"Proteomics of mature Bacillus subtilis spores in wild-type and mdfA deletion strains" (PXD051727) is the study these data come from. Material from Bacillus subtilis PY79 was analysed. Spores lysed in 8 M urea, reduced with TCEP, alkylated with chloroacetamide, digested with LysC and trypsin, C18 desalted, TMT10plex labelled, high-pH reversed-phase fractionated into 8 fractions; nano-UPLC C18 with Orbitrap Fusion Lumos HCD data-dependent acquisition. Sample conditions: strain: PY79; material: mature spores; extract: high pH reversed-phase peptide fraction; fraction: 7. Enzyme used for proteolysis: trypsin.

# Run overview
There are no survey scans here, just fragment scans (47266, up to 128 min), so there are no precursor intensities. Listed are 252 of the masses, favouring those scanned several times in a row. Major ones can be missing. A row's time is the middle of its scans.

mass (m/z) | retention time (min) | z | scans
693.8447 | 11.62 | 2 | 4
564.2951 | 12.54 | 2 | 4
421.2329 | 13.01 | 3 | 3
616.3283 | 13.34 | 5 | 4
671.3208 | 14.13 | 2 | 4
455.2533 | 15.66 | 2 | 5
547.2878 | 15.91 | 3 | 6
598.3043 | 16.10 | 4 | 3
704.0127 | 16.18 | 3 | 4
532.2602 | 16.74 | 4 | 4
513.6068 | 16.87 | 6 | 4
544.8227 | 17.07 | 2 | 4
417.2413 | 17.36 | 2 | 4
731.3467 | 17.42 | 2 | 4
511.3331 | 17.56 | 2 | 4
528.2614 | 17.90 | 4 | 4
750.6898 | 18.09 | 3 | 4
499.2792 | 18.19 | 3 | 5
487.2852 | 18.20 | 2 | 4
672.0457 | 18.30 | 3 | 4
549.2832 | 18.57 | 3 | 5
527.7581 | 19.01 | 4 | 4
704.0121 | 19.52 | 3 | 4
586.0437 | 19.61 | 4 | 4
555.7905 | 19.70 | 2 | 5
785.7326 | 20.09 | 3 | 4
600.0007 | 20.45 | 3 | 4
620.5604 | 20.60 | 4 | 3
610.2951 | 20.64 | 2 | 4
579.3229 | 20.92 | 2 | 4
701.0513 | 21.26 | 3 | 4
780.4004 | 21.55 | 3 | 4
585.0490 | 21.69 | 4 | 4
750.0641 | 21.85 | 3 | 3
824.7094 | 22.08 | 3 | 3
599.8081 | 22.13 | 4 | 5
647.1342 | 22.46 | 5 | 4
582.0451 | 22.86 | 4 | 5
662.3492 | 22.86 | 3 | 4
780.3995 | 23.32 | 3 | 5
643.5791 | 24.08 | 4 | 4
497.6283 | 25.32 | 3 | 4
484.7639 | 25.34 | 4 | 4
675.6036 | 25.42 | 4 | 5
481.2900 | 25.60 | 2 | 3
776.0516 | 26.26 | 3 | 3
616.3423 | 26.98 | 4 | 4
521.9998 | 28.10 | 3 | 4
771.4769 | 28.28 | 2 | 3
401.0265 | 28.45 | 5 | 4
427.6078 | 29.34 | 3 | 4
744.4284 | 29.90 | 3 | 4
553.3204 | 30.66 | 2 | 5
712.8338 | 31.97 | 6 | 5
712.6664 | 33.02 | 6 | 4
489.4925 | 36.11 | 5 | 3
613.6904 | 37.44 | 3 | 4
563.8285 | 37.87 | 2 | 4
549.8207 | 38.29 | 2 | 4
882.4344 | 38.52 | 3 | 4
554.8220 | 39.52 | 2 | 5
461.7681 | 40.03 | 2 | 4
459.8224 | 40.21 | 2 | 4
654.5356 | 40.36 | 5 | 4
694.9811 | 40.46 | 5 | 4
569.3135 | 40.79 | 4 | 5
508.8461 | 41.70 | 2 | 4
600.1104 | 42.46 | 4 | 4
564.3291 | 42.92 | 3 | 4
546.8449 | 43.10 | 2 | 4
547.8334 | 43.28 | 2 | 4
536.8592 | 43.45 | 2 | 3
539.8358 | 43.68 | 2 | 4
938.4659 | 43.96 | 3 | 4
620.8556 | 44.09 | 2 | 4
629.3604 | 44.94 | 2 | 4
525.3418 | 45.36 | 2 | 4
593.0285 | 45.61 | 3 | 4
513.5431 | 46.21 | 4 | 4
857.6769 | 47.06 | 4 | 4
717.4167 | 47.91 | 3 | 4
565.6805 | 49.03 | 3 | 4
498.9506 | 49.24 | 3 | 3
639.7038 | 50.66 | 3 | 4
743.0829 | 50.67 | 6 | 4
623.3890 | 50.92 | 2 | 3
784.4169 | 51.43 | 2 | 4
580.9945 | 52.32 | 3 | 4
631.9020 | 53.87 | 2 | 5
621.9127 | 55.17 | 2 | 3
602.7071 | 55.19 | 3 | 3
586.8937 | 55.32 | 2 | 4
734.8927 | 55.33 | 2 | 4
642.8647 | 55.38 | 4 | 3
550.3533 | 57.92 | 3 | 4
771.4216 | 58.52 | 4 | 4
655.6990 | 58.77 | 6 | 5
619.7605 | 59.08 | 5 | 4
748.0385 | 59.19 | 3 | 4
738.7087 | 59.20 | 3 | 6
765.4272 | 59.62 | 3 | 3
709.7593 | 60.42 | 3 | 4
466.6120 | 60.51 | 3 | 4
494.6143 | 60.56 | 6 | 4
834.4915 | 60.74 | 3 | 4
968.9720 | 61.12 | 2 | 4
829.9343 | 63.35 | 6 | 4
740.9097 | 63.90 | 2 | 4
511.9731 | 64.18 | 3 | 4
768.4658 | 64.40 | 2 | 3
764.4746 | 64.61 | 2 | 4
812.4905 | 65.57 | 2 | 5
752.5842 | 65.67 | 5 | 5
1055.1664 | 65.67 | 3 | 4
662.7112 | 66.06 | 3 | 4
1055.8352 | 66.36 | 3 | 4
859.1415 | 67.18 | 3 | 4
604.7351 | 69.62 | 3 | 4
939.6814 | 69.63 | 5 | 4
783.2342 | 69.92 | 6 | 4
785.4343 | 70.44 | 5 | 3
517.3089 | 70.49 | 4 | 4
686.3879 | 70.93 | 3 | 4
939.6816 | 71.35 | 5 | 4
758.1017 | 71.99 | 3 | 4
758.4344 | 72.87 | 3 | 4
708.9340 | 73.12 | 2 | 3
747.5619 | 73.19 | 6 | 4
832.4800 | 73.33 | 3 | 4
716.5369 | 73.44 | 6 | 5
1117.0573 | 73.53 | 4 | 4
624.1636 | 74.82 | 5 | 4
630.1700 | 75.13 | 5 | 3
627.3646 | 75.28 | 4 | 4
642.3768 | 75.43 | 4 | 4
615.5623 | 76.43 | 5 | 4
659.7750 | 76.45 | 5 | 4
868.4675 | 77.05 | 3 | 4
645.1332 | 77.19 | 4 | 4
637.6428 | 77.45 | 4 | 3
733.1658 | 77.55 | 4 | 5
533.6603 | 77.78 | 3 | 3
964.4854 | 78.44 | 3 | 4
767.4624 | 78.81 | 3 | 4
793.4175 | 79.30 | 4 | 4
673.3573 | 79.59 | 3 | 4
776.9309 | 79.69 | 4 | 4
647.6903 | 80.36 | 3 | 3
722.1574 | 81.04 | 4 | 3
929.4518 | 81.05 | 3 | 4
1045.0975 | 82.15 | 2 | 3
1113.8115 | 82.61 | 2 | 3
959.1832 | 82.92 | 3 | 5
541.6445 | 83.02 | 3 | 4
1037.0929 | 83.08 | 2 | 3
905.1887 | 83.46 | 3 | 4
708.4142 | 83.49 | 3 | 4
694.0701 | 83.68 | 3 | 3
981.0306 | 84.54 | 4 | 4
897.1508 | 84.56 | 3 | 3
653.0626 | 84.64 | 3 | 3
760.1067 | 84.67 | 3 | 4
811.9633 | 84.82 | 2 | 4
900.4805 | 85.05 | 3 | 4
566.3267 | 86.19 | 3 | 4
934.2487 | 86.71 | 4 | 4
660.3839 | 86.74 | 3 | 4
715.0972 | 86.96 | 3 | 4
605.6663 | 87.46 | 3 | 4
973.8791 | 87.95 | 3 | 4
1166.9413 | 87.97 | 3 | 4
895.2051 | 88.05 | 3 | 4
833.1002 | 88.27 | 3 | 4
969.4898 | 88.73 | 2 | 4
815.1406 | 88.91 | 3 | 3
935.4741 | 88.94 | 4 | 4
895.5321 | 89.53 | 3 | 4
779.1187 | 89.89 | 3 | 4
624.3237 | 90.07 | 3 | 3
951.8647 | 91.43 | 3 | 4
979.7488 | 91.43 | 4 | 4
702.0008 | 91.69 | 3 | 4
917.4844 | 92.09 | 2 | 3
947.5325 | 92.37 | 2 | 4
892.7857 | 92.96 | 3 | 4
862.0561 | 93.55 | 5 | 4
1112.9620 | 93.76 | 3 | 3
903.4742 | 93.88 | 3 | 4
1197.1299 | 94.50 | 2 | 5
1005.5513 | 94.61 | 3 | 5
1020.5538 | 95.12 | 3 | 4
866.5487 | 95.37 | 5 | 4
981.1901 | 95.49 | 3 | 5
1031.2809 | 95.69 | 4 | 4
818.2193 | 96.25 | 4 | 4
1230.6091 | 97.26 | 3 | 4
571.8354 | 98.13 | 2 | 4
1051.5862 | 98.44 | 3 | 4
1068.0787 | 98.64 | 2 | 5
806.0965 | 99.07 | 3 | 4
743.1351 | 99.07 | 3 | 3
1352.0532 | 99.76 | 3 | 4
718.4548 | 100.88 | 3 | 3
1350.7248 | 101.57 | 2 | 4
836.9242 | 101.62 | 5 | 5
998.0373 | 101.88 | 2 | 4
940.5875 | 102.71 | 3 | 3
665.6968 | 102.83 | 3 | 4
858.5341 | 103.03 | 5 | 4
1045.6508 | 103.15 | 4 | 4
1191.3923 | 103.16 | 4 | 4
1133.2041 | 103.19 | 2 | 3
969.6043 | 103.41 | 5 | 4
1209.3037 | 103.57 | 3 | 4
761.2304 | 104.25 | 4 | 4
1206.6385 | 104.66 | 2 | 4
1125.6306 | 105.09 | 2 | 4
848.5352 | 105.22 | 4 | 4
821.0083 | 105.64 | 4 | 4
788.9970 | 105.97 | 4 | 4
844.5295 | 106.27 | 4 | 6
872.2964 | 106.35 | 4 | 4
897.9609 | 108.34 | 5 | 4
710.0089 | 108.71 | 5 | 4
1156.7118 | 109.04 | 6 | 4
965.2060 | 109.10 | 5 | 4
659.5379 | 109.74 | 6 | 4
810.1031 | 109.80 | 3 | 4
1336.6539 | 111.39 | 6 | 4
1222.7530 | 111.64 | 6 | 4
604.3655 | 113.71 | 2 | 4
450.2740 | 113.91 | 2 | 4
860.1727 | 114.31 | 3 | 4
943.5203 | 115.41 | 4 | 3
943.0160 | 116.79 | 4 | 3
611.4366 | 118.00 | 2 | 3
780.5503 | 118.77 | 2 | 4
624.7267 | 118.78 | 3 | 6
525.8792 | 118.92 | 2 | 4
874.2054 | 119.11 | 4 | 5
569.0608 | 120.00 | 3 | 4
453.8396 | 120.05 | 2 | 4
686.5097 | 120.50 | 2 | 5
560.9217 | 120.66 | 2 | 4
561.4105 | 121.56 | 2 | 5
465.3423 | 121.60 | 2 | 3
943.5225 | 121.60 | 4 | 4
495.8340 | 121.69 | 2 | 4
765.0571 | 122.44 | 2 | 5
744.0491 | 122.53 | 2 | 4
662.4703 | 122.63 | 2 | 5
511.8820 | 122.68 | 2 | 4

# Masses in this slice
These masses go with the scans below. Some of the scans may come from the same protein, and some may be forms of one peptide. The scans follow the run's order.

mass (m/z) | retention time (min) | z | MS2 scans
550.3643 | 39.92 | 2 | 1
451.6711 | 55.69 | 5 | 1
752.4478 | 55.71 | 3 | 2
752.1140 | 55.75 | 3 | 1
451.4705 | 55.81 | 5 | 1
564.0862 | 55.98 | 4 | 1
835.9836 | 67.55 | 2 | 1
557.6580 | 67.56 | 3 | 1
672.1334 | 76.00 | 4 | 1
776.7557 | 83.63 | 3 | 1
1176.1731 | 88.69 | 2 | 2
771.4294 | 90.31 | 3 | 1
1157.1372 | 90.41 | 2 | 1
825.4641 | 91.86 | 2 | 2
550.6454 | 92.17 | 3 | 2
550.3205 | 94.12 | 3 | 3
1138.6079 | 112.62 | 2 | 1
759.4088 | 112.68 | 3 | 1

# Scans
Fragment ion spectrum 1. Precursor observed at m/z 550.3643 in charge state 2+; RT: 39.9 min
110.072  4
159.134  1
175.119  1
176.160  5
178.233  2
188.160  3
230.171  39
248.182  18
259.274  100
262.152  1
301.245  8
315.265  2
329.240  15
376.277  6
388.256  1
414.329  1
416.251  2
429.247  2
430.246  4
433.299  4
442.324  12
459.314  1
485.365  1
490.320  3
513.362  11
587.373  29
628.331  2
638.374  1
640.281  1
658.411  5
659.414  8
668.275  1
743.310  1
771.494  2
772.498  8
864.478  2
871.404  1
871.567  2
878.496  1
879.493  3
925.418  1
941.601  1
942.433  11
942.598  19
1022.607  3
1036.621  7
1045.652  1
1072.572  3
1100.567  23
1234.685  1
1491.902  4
Fragment assignments: y1 = 376.277, y2 = 433.299, y3 = 490.320, y4 = 587.373, y5 = 658.411, y6 = 771.494, b1 = 329.240, b2 = 442.324, b3 = 513.362, a1 = 301.245, a2 = 414.329, a3 = 485.365, cleaved tag = 230.171
Proposed sequence: [+229.1629]-VLAPGGK[+229.1629] - very high, 99%
From: Uncharacterized protein YxbB (yxbB, P46326)

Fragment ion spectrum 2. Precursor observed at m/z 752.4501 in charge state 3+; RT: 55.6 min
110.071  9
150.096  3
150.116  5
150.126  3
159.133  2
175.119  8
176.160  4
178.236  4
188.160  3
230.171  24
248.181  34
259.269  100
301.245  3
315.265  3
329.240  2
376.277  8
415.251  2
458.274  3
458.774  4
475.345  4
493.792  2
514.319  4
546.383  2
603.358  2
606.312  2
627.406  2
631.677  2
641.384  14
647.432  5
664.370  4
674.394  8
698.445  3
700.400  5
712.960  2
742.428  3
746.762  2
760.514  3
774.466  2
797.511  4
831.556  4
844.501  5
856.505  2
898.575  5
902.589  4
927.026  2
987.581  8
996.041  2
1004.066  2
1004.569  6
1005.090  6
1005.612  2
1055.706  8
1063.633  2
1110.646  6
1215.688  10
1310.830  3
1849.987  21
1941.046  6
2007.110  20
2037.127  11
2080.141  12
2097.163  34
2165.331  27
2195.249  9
Fragment assignments: y1 = 376.277, y2 = 475.345, y3 = 546.383, y4 = 647.432, y5 = 760.514, y6 = 831.556, y7 = 902.589, b1 = 329.240, b3 = 603.358, b4 = 674.394, b6 = 844.501, b7^2 = 458.274, b8^2 = 493.792, a1 = 301.245, H immonium = 110.071, cleaved tag = 230.171, b7^2+i = 458.774
Proposed sequence: [+229.1629]-VHHAVAAAVEHAALTAVK[+229.1629] selected as M+2 - high, 90%
From: NAD-dependent malic enzyme 1 (mleA, P54572)

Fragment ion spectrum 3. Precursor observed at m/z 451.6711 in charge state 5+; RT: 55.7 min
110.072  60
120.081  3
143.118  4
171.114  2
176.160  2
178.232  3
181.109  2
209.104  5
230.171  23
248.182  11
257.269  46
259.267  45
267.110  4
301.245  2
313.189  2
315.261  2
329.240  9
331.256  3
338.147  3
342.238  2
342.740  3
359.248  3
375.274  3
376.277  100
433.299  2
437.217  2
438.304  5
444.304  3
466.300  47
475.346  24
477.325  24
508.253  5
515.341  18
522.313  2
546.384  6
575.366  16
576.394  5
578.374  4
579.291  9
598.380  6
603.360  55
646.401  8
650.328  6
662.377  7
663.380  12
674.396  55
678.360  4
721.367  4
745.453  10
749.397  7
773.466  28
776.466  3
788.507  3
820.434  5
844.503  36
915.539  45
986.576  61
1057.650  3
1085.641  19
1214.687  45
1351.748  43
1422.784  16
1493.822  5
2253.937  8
Fragment assignments: y1 = 376.277, y2 = 475.346, y3 = 546.384, b1 = 329.240, b2 = 466.300, b3 = 603.360, b4 = 674.396, b5 = 773.466, b6 = 844.503, b7 = 915.539, b8 = 986.576, b9 = 1085.641, b10 = 1214.687, b11 = 1351.748, b12 = 1422.784, b13 = 1493.822, y1-17 = 359.248, a1 = 301.245, a2 = 438.304, a3 = 575.366, a4 = 646.401, a9 = 1057.650, internal-AV-28 = 143.118, internal-AV = 171.114, internal-HA-28 = 181.109, internal-HA = 209.104, internal-EH = 267.110, internal-AVAA = 313.189, internal-EHA = 338.147, internal-AVEH = 437.217, H immonium = 110.072, cleaved tag = 230.171
Proposed sequence: [+229.1629]-VHHAVAAAVEHAALTAVK[+229.1629] selected as M+1 - very high, 99%
From: NAD-dependent malic enzyme 1 (mleA, P54572)

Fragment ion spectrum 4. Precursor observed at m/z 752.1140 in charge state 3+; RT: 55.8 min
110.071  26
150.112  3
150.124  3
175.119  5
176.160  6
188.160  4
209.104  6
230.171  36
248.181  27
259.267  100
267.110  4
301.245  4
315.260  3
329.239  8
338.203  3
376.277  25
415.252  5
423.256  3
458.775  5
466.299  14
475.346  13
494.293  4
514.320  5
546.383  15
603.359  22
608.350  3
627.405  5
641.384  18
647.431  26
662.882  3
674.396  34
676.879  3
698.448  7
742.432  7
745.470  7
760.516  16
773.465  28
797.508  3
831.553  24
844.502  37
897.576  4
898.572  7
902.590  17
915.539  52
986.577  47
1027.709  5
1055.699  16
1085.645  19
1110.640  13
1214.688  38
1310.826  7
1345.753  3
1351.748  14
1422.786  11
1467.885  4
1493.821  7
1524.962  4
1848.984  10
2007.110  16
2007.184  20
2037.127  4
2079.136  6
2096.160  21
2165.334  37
Fragment assignments: y1 = 376.277, y2 = 475.346, y3 = 546.383, y4 = 647.431, y5 = 760.516, y6 = 831.553, y7 = 902.590, b1 = 329.239, b2 = 466.299, b3 = 603.359, b4 = 674.396, b5 = 773.465, b6 = 844.502, b7 = 915.539, b8 = 986.577, b9 = 1085.645, b10 = 1214.688, b11 = 1351.748, b12 = 1422.786, b13 = 1493.821, a1 = 301.245, a5 = 745.470, internal-HA = 209.104, internal-EH = 267.110, H immonium = 110.071, cleaved tag = 230.171
Proposed sequence: [+229.1629]-VHHAVAAAVEHAALTAVK[+229.1629] selected as M+1 - very high, 99%
From: NAD-dependent malic enzyme 1 (mleA, P54572)

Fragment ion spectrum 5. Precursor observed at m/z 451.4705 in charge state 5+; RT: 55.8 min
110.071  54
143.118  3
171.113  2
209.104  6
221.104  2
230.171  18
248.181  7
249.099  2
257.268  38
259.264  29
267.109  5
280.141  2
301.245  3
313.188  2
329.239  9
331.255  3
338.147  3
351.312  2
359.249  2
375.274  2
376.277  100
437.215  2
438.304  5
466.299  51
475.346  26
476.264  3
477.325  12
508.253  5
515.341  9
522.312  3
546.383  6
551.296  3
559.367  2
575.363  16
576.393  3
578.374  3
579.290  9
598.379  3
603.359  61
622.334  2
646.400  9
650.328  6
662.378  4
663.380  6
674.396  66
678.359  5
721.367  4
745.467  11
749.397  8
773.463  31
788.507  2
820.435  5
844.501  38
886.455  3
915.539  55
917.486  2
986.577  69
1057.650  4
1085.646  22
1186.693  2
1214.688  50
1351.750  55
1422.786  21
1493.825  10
Fragment assignments: y1 = 376.277, y2 = 475.346, y3 = 546.383, b1 = 329.239, b2 = 466.299, b3 = 603.359, b4 = 674.396, b5 = 773.463, b6 = 844.501, b7 = 915.539, b8 = 986.577, b9 = 1085.646, b10 = 1214.688, b11 = 1351.750, b12 = 1422.786, b13 = 1493.825, y1-17 = 359.249, a1 = 301.245, a2 = 438.304, a3 = 575.363, a4 = 646.400, a5 = 745.467, a9 = 1057.650, a10 = 1186.693, internal-AV-28 = 143.118, internal-AV = 171.113, internal-HA = 209.104, internal-EH-18 = 249.099, internal-EH = 267.109, internal-HAA = 280.141, internal-AVAA = 313.188, internal-EHA = 338.147, internal-AVEH = 437.215, H immonium = 110.071, cleaved tag = 230.171
Proposed sequence: [+229.1629]-VHHAVAAAVEHAALTAVK[+229.1629] - very high, 99%
From: NAD-dependent malic enzyme 1 (mleA, P54572)

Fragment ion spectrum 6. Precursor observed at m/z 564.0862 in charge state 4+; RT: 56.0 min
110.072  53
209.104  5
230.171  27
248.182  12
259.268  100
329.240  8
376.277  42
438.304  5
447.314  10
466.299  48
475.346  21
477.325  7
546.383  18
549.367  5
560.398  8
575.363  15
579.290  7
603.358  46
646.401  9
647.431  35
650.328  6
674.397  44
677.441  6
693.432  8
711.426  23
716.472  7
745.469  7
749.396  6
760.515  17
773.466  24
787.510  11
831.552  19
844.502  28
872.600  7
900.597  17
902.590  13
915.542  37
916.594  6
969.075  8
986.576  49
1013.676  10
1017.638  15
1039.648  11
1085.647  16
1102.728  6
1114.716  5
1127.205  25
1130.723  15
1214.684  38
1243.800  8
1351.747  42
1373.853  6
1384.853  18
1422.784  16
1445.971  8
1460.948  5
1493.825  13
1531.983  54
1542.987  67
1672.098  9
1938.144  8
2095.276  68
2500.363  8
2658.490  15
Same neutral mass as scan 5, at another charge and at about the same time. Recurring here: that scan's b9, b10, b11, b12, b13, y1, y2 and y3.
Fragment assignments: y1 = 376.277, y2 = 475.346, y3 = 546.383, y4 = 647.431, y5 = 760.515, y6 = 831.552, y7 = 902.590, y8 = 1039.648, b1 = 329.240, b2 = 466.299, b3 = 603.358, b4 = 674.397, b5 = 773.466, b6 = 844.502, b7 = 915.542, b8 = 986.576, b9 = 1085.647, b10 = 1214.684, b11 = 1351.747, b12 = 1422.784, b13 = 1493.825, a2 = 438.304, a3 = 575.363, a4 = 646.401, a5 = 745.469, internal-HA = 209.104, H immonium = 110.072, cleaved tag = 230.171
Proposed sequence: [+229.1629]-VHHAVAAAVEHAALTAVK[+229.1629] - very high, 99%
From: NAD-dependent malic enzyme 1 (mleA, P54572)

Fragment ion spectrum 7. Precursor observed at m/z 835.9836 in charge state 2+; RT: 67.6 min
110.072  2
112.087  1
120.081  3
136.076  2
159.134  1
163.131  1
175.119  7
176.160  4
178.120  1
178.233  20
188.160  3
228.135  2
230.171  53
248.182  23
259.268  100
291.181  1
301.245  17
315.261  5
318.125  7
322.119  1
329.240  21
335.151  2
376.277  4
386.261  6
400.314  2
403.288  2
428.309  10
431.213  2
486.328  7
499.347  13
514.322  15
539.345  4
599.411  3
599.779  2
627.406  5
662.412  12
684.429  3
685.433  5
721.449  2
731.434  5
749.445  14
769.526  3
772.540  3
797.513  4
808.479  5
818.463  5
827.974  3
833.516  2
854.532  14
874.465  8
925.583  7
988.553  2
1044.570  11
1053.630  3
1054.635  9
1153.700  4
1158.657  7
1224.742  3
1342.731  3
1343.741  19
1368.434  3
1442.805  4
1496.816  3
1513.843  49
Fragment assignments: y1 = 175.119, y2 = 335.151, y9 = 874.465, y11 = 1044.570, y14 = 1342.731, b1 = 329.240, b2 = 386.261, b3 = 514.322, b4 = 627.406, b5 = 684.429, b6 = 797.513, b7 = 854.532, b10 = 1053.630, y2-17 = 318.125, y3-17 = 431.213, a1 = 301.245, a3 = 486.328, a4 = 599.411, internal-GLG = 228.135, R-17 immonium = 112.087, cleaved tag = 230.171
Proposed sequence: [+229.1629]-VGQIGLGAAGVAIC[+57.0215]R - very high, 99%
From: NAD-dependent malic enzyme 1 (mleA, P54572)

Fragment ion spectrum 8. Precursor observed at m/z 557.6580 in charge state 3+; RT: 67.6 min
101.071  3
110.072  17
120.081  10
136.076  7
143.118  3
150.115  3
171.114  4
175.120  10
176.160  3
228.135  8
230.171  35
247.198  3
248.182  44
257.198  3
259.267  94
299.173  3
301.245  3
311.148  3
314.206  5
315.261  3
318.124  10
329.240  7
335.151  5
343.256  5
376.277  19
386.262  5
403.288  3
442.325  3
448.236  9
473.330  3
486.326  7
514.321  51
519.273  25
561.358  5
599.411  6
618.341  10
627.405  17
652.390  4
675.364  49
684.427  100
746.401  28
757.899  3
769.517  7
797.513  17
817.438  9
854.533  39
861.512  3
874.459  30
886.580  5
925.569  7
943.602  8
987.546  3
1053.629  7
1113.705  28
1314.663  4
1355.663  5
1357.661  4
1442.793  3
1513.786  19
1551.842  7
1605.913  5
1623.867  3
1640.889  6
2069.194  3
Same neutral mass as scan 7, in a different charge state and at about the same time. The peaks in common include scan 7's b4, b5, b6, b7, b10, y1, y2 and y9.
Fragment assignments: y1 = 175.120, y2 = 335.151, y3 = 448.236, y4 = 519.273, y5 = 618.341, y6 = 675.364, y7 = 746.401, y8 = 817.438, y9 = 874.459, y10 = 987.546, b1 = 329.240, b2 = 386.262, b3 = 514.321, b4 = 627.405, b5 = 684.427, b6 = 797.513, b7 = 854.533, b8 = 925.569, b10 = 1053.629, y2-17 = 318.124, a1 = 301.245, a3 = 486.326, a4 = 599.411, a6 = 769.517, internal-IG-28 = 143.118, internal-IG = 171.114, internal-GLG = 228.135, internal-GQI = 299.173, Q immonium = 101.071, cleaved tag = 230.171
Proposed sequence: [+229.1629]-VGQIGLGAAGVAIC[+57.0215]R - very high, 99%
From: NAD-dependent malic enzyme 1 (mleA, P54572)

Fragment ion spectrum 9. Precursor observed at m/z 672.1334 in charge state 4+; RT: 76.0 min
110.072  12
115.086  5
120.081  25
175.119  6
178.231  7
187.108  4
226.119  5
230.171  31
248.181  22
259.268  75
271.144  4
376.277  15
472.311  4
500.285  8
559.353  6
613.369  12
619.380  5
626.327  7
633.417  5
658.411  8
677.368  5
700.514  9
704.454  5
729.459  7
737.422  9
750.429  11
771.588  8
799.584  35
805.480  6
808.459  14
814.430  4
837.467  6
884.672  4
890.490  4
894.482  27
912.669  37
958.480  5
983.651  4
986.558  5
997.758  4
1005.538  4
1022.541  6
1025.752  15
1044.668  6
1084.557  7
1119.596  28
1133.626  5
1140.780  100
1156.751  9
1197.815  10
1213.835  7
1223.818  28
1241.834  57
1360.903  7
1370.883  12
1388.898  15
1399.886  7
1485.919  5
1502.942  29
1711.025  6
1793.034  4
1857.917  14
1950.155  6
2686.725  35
Fragment assignments: y1 = 175.119, y5 = 677.368, y6 = 814.430, y8 = 958.480, b2 = 700.514, b3 = 799.584, b4 = 912.669, b5 = 1025.752, b6 = 1140.780, b7 = 1241.834, b8 = 1388.898, b9 = 1502.942, y4-64 = 500.285, y5-64 = 613.369, y6-64 = 750.429, y7-64 = 837.467, y8-64 = 894.482, y9-64 = 1022.541, y10-64 = 1119.596, b7-18 = 1223.818, b8-18 = 1370.883, b9-17 = 1485.919, b11-17 = 1711.025, a3 = 771.588, a4 = 884.672, a5 = 997.758, a7 = 1213.835, a8 = 1360.903, internal-PQ = 226.119, H immonium = 110.072, F immonium = 120.081, cleaved tag = 230.171
Proposed sequence: [+229.1629]-K[+229.1629]IVILDTFNPQGSHLEIM[+15.9949]R - very high, 99%
From: Uncharacterized protein YxbB (yxbB, P46326)

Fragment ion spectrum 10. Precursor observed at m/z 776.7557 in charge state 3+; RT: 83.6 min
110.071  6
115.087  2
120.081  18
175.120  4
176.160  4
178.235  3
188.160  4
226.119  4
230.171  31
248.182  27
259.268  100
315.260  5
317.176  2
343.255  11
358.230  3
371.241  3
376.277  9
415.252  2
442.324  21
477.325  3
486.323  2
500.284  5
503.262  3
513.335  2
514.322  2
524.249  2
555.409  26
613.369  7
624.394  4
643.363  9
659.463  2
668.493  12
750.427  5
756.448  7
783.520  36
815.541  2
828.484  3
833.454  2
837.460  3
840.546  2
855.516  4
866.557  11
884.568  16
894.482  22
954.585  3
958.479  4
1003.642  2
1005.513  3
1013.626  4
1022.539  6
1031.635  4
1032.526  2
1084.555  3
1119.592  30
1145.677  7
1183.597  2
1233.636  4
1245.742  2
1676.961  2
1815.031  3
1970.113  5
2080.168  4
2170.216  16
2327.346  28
Compared with scan 9, this peptide measures about 357.26 Da lighter. The peaks in common include that scan's y1 and y8. Moved by the same mass: scan 9's b2 to 343.255 (b1 here), b3 to 442.324 (b2 here), b4 to 555.409 (b3 here), b5 to 668.493 (b4 here), b6 to 783.520 (b5 here).
Fragment assignments: y1 = 175.120, y8 = 958.479, y10 = 1183.597, b1 = 343.255, b2 = 442.324, b3 = 555.409, b4 = 668.493, b5 = 783.520, b6 = 884.568, b7 = 1031.635, b8 = 1145.677, y3-64 = 371.241, y4-64 = 500.284, y5-64 = 613.369, y6-64 = 750.427, y7-64 = 837.460, y8-64 = 894.482, y9-64 = 1022.539, y10-64 = 1119.592, y11-64 = 1233.636, b6-18 = 866.557, b7-18 = 1013.626, a1 = 315.260, a7 = 1003.642, H immonium = 110.071, F immonium = 120.081, cleaved tag = 230.171
Proposed sequence: [+229.1629]-IVILDTFNPQGSHLEIM[+15.9949]R - very high, 99%
From: Uncharacterized protein YxbB (yxbB, P46326)

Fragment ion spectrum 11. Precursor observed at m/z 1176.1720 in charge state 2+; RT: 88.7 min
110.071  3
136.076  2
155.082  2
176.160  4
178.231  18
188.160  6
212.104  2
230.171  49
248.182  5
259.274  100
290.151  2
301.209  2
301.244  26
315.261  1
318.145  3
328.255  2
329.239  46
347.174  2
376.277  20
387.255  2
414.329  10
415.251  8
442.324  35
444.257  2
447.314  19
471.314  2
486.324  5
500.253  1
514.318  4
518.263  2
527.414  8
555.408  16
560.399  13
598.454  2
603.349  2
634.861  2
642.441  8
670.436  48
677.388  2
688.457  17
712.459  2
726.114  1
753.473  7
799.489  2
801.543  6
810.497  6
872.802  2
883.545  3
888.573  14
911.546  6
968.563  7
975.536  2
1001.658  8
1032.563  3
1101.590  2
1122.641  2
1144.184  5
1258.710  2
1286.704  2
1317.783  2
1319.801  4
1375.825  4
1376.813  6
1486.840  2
Fragment assignments: y1 = 376.277, y2 = 447.314, y3 = 560.399, y4 = 688.457, y5 = 801.543, y6 = 888.573, y7 = 1001.658, y11 = 1375.825, b1 = 329.239, b2 = 442.324, b3 = 555.408, b4 = 670.436, b7 = 975.536, b8 = 1032.563, b5-64 = 753.473, b6-64 = 810.497, b7-64 = 911.546, b8-64 = 968.563, b10-64 = 1122.641, a1 = 301.244, a2 = 414.329, a3 = 527.414, a4 = 642.441, internal-GP = 155.082, internal-GPG = 212.104, internal-PGY = 318.145, internal-PGYLS = 518.263, Y immonium = 136.076, cleaved tag = 230.171
Proposed sequence: [+229.1629]-VIIDM[+15.9949]GTGPGYLSIQLAK[+229.1629] selected as M+1 - very high, 99%
From: Uncharacterized protein YxbB (yxbB, P46326)

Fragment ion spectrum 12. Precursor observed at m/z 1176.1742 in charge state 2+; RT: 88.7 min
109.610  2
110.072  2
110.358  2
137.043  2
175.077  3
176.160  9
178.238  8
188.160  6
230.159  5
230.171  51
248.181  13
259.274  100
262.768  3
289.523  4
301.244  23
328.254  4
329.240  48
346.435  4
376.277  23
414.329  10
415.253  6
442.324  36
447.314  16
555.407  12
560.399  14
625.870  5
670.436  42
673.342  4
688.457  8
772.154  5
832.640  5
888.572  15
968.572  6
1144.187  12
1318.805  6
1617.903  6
Fragment assignments: y1 = 376.277, y2 = 447.314, y3 = 560.399, y4 = 688.457, y6 = 888.572, y10 = 1318.805, b1 = 329.240, b2 = 442.324, b3 = 555.407, b4 = 670.436, a1 = 301.244, a2 = 414.329, cleaved tag = 230.171
Proposed sequence: [+229.1629]-VIIDM[+15.9949]GTGPGYLSIQLAK[+229.1629] selected as M+1 - high, 95%
From: Uncharacterized protein YxbB (yxbB, P46326)

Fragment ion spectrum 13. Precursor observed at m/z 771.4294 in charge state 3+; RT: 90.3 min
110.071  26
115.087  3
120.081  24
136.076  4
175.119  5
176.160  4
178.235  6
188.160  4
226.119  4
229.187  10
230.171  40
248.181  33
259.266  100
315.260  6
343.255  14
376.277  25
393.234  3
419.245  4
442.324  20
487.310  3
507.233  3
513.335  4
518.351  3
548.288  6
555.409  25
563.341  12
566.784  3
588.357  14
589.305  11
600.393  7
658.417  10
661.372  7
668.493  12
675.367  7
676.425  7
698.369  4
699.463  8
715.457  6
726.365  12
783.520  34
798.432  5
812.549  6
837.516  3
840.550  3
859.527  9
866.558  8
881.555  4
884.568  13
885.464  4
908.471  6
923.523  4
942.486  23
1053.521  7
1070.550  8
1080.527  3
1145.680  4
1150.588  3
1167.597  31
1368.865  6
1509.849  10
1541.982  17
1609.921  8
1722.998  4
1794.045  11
Compared with scan 10, the neutral mass is about 15.98 Da lighter. The peaks in common include that scan's b1, b2, b3, b4, b5, b6, b8 and y1. Shifted by that mass: that scan's y8 to 942.486, y10 to 1167.597.
Fragment assignments: y1 = 175.119, y3 = 419.245, y4 = 548.288, y5 = 661.372, y6 = 798.432, y7 = 885.464, y8 = 942.486, y9 = 1070.550, y10 = 1167.597, b1 = 343.255, b2 = 442.324, b3 = 555.409, b4 = 668.493, b5 = 783.520, b6 = 884.568, b8 = 1145.680, y9-17 = 1053.521, b6-18 = 866.558, a1 = 315.260, internal-PQGSH = 507.233, H immonium = 110.071, F immonium = 120.081, cleaved tag = 230.171
Proposed sequence: [+229.1629]-IVILDTFNPQGSHLEIMR - very high, 99%
From: Uncharacterized protein YxbB (yxbB, P46326)

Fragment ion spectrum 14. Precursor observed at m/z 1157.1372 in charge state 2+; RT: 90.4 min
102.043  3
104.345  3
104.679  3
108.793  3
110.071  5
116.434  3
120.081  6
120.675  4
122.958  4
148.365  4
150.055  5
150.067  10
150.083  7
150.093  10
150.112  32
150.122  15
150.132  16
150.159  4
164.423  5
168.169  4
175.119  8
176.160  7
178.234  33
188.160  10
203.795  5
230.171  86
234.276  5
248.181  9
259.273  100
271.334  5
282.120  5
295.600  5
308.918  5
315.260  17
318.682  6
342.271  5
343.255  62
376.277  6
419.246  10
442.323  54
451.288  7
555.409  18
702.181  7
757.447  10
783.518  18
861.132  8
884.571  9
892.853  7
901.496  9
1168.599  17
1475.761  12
Fragment assignments: y1 = 175.119, y3 = 419.246, b1 = 343.255, b2 = 442.323, b3 = 555.409, b5 = 783.518, b6 = 884.571, a1 = 315.260, internal-GSH = 282.120, H immonium = 110.071, F immonium = 120.081, cleaved tag = 230.171
Proposed sequence: [+229.1629]-IVILDTFNPQGSHLEIMR selected as M+1 - moderate, 75% / [+229.1629]-IVILDTFNPQ[+0.9840]GSHLEIMR - very low, 5%
Either deamidation, or the instrument picked a heavier isotope.
From: Uncharacterized protein YxbB (yxbB, P46326)

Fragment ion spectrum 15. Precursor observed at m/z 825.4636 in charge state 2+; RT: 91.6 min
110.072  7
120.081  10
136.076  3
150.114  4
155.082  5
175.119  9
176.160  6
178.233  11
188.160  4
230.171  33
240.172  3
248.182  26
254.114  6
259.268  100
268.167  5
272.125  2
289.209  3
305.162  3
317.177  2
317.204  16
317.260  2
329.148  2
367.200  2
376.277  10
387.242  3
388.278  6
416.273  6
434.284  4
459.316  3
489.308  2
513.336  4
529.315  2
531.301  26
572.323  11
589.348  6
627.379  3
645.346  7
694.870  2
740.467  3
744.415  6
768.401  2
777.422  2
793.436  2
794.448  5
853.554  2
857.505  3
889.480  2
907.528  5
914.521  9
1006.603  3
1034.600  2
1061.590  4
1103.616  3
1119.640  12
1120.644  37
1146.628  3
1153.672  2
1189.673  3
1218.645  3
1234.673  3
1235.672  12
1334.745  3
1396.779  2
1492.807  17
Fragment assignments: y1 = 175.119, y5 = 589.348, y7 = 793.436, y10 = 1119.640, y11 = 1234.673, b1 = 317.204, b2 = 416.273, b3 = 531.301, b4 = 645.346, b5 = 744.415, b6 = 857.505, b7 = 914.521, b8 = 1061.590, y2-17 = 305.162, y5-17 = 572.323, a1 = 289.209, a2 = 388.278, internal-PGI = 268.167, internal-VN[+0.9840]N = 329.148, F immonium = 120.081, cleaved tag = 230.171
Proposed sequence: [+229.1629]-SVN[+0.9840]NVLGFPGIFR - very high, 99%
From: NAD-dependent malic enzyme 1 (mleA, P54572)

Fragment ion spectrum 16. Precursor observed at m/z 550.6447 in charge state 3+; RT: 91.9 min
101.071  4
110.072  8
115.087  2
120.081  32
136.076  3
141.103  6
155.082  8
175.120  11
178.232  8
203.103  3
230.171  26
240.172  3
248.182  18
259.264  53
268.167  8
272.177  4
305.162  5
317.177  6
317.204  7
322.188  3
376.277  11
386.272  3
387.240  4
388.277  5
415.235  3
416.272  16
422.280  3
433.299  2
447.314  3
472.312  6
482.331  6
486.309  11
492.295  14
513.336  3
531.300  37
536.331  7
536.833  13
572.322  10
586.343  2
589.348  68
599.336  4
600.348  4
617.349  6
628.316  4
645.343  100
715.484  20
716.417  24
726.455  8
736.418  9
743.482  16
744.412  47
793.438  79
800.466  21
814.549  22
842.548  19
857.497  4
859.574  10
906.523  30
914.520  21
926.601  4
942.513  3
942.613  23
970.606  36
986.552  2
The same neutral mass as scan 15, at another charge and at about the same time. Recurring here: that scan's b3, b4, b5, b6, b7, y1, y5 and y7.
Fragment assignments: y1 = 175.120, y2 = 322.188, y4 = 492.295, y5 = 589.348, y6 = 736.418, y7 = 793.438, y8 = 906.523, b1 = 317.204, b2 = 416.272, b3 = 531.300, b4 = 645.343, b5 = 744.412, b6 = 857.497, b7 = 914.520, y2-17 = 305.162, y5-17 = 572.322, b4-17 = 628.316, a2 = 388.277, a4 = 617.349, a5 = 716.417, internal-PG = 155.082, internal-PGI = 268.167, internal-LGFP = 415.235, F immonium = 120.081, cleaved tag = 230.171
Proposed sequence: [+229.1629]-SVN[+0.9840]NVLGFPGIFR - very high, 98%
From: NAD-dependent malic enzyme 1 (mleA, P54572)

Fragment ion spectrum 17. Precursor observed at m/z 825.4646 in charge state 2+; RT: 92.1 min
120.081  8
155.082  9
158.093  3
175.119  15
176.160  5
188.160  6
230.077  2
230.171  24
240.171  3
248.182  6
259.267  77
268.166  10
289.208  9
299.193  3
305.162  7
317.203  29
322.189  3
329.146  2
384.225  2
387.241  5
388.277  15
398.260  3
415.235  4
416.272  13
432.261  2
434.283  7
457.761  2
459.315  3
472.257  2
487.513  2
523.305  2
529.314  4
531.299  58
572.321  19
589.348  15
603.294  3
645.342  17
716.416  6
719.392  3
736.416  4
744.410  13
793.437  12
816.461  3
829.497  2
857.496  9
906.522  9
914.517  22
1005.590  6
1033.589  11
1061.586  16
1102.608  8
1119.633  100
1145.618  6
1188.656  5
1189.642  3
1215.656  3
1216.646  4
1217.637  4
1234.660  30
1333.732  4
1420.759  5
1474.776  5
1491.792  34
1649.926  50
The same precursor as scan 15 and at about the same time. The peaks in common include scan 15's b6, b7, b8, y1, y5, y7, y10 and y11.
Fragment assignments: y1 = 175.119, y2 = 322.189, y5 = 589.348, y6 = 736.416, y7 = 793.437, y8 = 906.522, y9 = 1005.590, y10 = 1119.633, y11 = 1234.660, y12 = 1333.732, b1 = 317.203, b2 = 416.272, b3 = 531.299, b4 = 645.342, b5 = 744.410, b6 = 857.496, b7 = 914.517, b8 = 1061.586, b10 = 1215.656, y1-17 = 158.093, y2-17 = 305.162, y5-17 = 572.321, y6-17 = 719.392, y10-17 = 1102.608, y11-17 = 1217.637, b2-18 = 398.260, a1 = 289.208, a2 = 388.277, a5 = 716.416, a6 = 829.497, a8 = 1033.589, prec-18^2 = 816.461, prec = 1649.926, internal-PG = 155.082, internal-N[+0.9840]N = 230.077, internal-PGI = 268.166, internal-VN[+0.9840]N = 329.146, internal-NVLG = 384.225, internal-LGFP = 415.235, F immonium = 120.081, cleaved tag = 230.171
Proposed sequence: [+229.1629]-SVN[+0.9840]NVLGFPGIFR - very high, 99%
From: NAD-dependent malic enzyme 1 (mleA, P54572)

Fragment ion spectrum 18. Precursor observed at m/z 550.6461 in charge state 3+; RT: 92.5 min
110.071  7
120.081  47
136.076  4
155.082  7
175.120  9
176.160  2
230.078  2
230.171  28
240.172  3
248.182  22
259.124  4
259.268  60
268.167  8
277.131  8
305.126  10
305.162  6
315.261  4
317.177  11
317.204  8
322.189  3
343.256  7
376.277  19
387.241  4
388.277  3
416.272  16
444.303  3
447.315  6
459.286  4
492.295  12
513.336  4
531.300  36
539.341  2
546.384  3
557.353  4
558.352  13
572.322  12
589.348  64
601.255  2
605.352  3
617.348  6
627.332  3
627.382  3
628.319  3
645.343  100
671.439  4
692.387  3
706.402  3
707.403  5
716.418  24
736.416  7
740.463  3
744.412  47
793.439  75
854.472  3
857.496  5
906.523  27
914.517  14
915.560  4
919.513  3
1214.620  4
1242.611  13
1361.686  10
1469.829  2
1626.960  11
The same neutral mass as scan 17, in a different charge state and at about the same time. The peaks in common include scan 17's b6, b7, y1, y2, y5, y6, y7 and y8.
Fragment assignments: y1 = 175.120, y2 = 322.189, y4 = 492.295, y5 = 589.348, y6 = 736.416, y7 = 793.439, y8 = 906.523, b1 = 317.204, b2 = 416.272, b3 = 531.300, b4 = 645.343, b5 = 744.412, b6 = 857.496, b7 = 914.517, y2-17 = 305.162, y5-17 = 572.322, b4-18 = 627.332, b4-17 = 628.319, a2 = 388.277, a4 = 617.348, a5 = 716.418, internal-PG = 155.082, internal-N[+0.9840]N = 230.078, internal-PGI = 268.167, F immonium = 120.081, cleaved tag = 230.171
Proposed sequence: [+229.1629]-SVN[+0.9840]NVLGFPGIFR - very high, 98%
From: NAD-dependent malic enzyme 1 (mleA, P54572)

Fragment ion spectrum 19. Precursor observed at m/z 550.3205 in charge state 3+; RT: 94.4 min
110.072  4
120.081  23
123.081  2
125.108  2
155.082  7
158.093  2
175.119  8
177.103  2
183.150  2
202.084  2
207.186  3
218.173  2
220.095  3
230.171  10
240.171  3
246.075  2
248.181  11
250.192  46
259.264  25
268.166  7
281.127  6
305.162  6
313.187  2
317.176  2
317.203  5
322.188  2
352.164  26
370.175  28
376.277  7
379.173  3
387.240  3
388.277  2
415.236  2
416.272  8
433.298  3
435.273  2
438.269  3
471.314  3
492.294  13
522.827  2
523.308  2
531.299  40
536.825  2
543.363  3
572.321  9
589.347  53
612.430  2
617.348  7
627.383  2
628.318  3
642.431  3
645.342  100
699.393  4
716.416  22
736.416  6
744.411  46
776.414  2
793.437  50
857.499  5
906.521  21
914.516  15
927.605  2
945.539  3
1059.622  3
Compared with scan 16, this peptide measures about 0.97 Da lighter. Shared peaks include scan 16's b2, y1, y2, y4, y5, y6, y7 and y8.
Fragment assignments: y1 = 175.119, y2 = 322.188, y3 = 435.273, y4 = 492.294, y5 = 589.347, y6 = 736.416, y7 = 793.437, y8 = 906.521, y11^2 = 617.348, b1 = 317.203, b2 = 416.272, y1-17 = 158.093, y2-17 = 305.162, y5-17 = 572.321, y7-17 = 776.414, a2 = 388.277, internal-PGI = 268.166, internal-LGFP = 415.236, F immonium = 120.081, cleaved tag = 230.171
Proposed sequence: [+229.1629]-SVNNVLGFPGIFR - high, 90%
From: NAD-dependent malic enzyme 1 (mleA, P54572)

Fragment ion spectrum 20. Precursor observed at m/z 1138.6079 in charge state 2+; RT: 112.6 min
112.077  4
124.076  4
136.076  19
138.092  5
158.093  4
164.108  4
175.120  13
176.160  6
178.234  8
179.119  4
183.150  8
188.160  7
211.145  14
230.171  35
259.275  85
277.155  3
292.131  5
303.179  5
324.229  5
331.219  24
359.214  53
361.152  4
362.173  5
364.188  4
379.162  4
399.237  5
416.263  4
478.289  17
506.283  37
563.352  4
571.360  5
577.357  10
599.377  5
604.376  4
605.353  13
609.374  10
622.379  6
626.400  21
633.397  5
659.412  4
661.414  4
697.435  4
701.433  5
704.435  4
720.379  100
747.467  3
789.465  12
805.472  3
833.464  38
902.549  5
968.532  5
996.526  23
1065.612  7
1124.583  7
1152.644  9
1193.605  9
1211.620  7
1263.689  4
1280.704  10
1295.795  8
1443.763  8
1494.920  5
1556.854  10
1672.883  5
Fragment assignments: y1 = 175.120, y3 = 303.179, y4 = 416.263, y6 = 626.400, y7 = 789.465, y8 = 902.549, y9 = 1065.612, y10 = 1152.644, y11 = 1280.704, y12 = 1443.763, y13 = 1556.854, b1 = 359.214, b2 = 506.283, b3 = 605.353, b4 = 720.379, b5 = 833.464, b6 = 996.526, b7 = 1124.583, b8 = 1211.620, y1-17 = 158.093, y4-17 = 399.237, y6-17 = 609.374, y11-17 = 1263.689, b8-18 = 1193.605, a1 = 331.219, a2 = 478.289, a3 = 577.357, a5 = 805.472, a6 = 968.532, internal-PL-28 = 183.150, internal-PL = 211.145, internal-LY = 277.155, internal-YQ = 292.131, internal-PLL = 324.229, internal-YQS-18 = 361.152, internal-FVD = 362.173, internal-SYL = 364.188, internal-YQS = 379.162, Y immonium = 136.076, cleaved tag = 230.171
Proposed sequence: [+229.1629]-EFVDLYQSYLYPLLGAR - very high, 99%
From: Uncharacterized protein YxbB (yxbB, P46326)

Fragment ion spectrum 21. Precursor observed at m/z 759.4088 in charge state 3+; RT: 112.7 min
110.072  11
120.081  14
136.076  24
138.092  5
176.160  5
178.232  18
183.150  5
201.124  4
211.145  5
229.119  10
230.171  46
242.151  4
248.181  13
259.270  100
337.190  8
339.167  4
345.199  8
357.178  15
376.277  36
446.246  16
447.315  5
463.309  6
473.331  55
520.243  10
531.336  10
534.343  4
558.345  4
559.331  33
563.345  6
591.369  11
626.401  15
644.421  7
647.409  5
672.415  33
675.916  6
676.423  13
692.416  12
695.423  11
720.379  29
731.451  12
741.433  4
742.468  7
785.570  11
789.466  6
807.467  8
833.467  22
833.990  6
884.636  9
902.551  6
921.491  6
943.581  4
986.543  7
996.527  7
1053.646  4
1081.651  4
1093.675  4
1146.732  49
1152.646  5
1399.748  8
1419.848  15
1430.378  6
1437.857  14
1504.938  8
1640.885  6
The same neutral mass as scan 20, in a different charge state and at about the same time. Recurring here: that scan's b4, b5, b6, y6, y7, y8 and y10.
Fragment assignments: y6 = 626.401, y7 = 789.466, y8 = 902.551, y10 = 1152.646, b4 = 720.379, b5 = 833.467, b6 = 996.527, F immonium = 120.081, Y immonium = 136.076, cleaved tag = 230.171
Proposed sequence: [+229.1629]-EFVDLYQSYLYPLLGAR - high, 90%
From: Uncharacterized protein YxbB (yxbB, P46326)

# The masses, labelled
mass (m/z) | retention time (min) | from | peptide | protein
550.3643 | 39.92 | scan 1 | [+229.1629]-VLAPGGK[+229.1629] | yxbB
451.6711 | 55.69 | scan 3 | [+229.1629]-VHHAVAAAVEHAALTAVK[+229.1629] selected as M+1 | mleA
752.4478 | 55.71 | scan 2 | [+229.1629]-VHHAVAAAVEHAALTAVK[+229.1629] selected as M+2 | mleA
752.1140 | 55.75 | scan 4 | [+229.1629]-VHHAVAAAVEHAALTAVK[+229.1629] selected as M+1 | mleA
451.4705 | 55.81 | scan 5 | [+229.1629]-VHHAVAAAVEHAALTAVK[+229.1629] | mleA
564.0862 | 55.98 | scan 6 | [+229.1629]-VHHAVAAAVEHAALTAVK[+229.1629] | mleA
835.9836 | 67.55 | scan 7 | [+229.1629]-VGQIGLGAAGVAIC[+57.0215]R | mleA
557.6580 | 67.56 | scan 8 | [+229.1629]-VGQIGLGAAGVAIC[+57.0215]R | mleA
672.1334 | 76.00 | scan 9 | [+229.1629]-K[+229.1629]IVILDTFNPQGSHLEIM[+15.9949]R | yxbB
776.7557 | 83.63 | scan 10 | [+229.1629]-IVILDTFNPQGSHLEIM[+15.9949]R | yxbB
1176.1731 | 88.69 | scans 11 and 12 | [+229.1629]-VIIDM[+15.9949]GTGPGYLSIQLAK[+229.1629] selected as M+1 | yxbB
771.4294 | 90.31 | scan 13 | [+229.1629]-IVILDTFNPQGSHLEIMR | yxbB
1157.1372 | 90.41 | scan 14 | [+229.1629]-IVILDTFNPQGSHLEIMR selected as M+1 (uncertain) | yxbB
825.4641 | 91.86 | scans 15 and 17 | [+229.1629]-SVN[+0.9840]NVLGFPGIFR | mleA
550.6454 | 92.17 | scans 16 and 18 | [+229.1629]-SVN[+0.9840]NVLGFPGIFR | mleA
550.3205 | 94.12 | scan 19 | [+229.1629]-SVNNVLGFPGIFR | mleA
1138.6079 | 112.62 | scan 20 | [+229.1629]-EFVDLYQSYLYPLLGAR | yxbB
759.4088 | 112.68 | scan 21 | [+229.1629]-EFVDLYQSYLYPLLGAR | yxbB

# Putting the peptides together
- Scans 1, 9, 10, 11, 12, 13, 14, 20 and 21: 5 peptides of Uncharacterized protein YxbB (yxbB, P46326). These scans cover residues 12-28, 39-56 and 130-154 of its 244 residues.
- Scans 2, 3, 4, 5, 6, 7, 8, 15, 16, 17, 18 and 19: 3 peptides of NAD-dependent malic enzyme 1 (mleA, P54572). These scans cover residues 263-277, 370-382 and 422-439 of its 439 residues.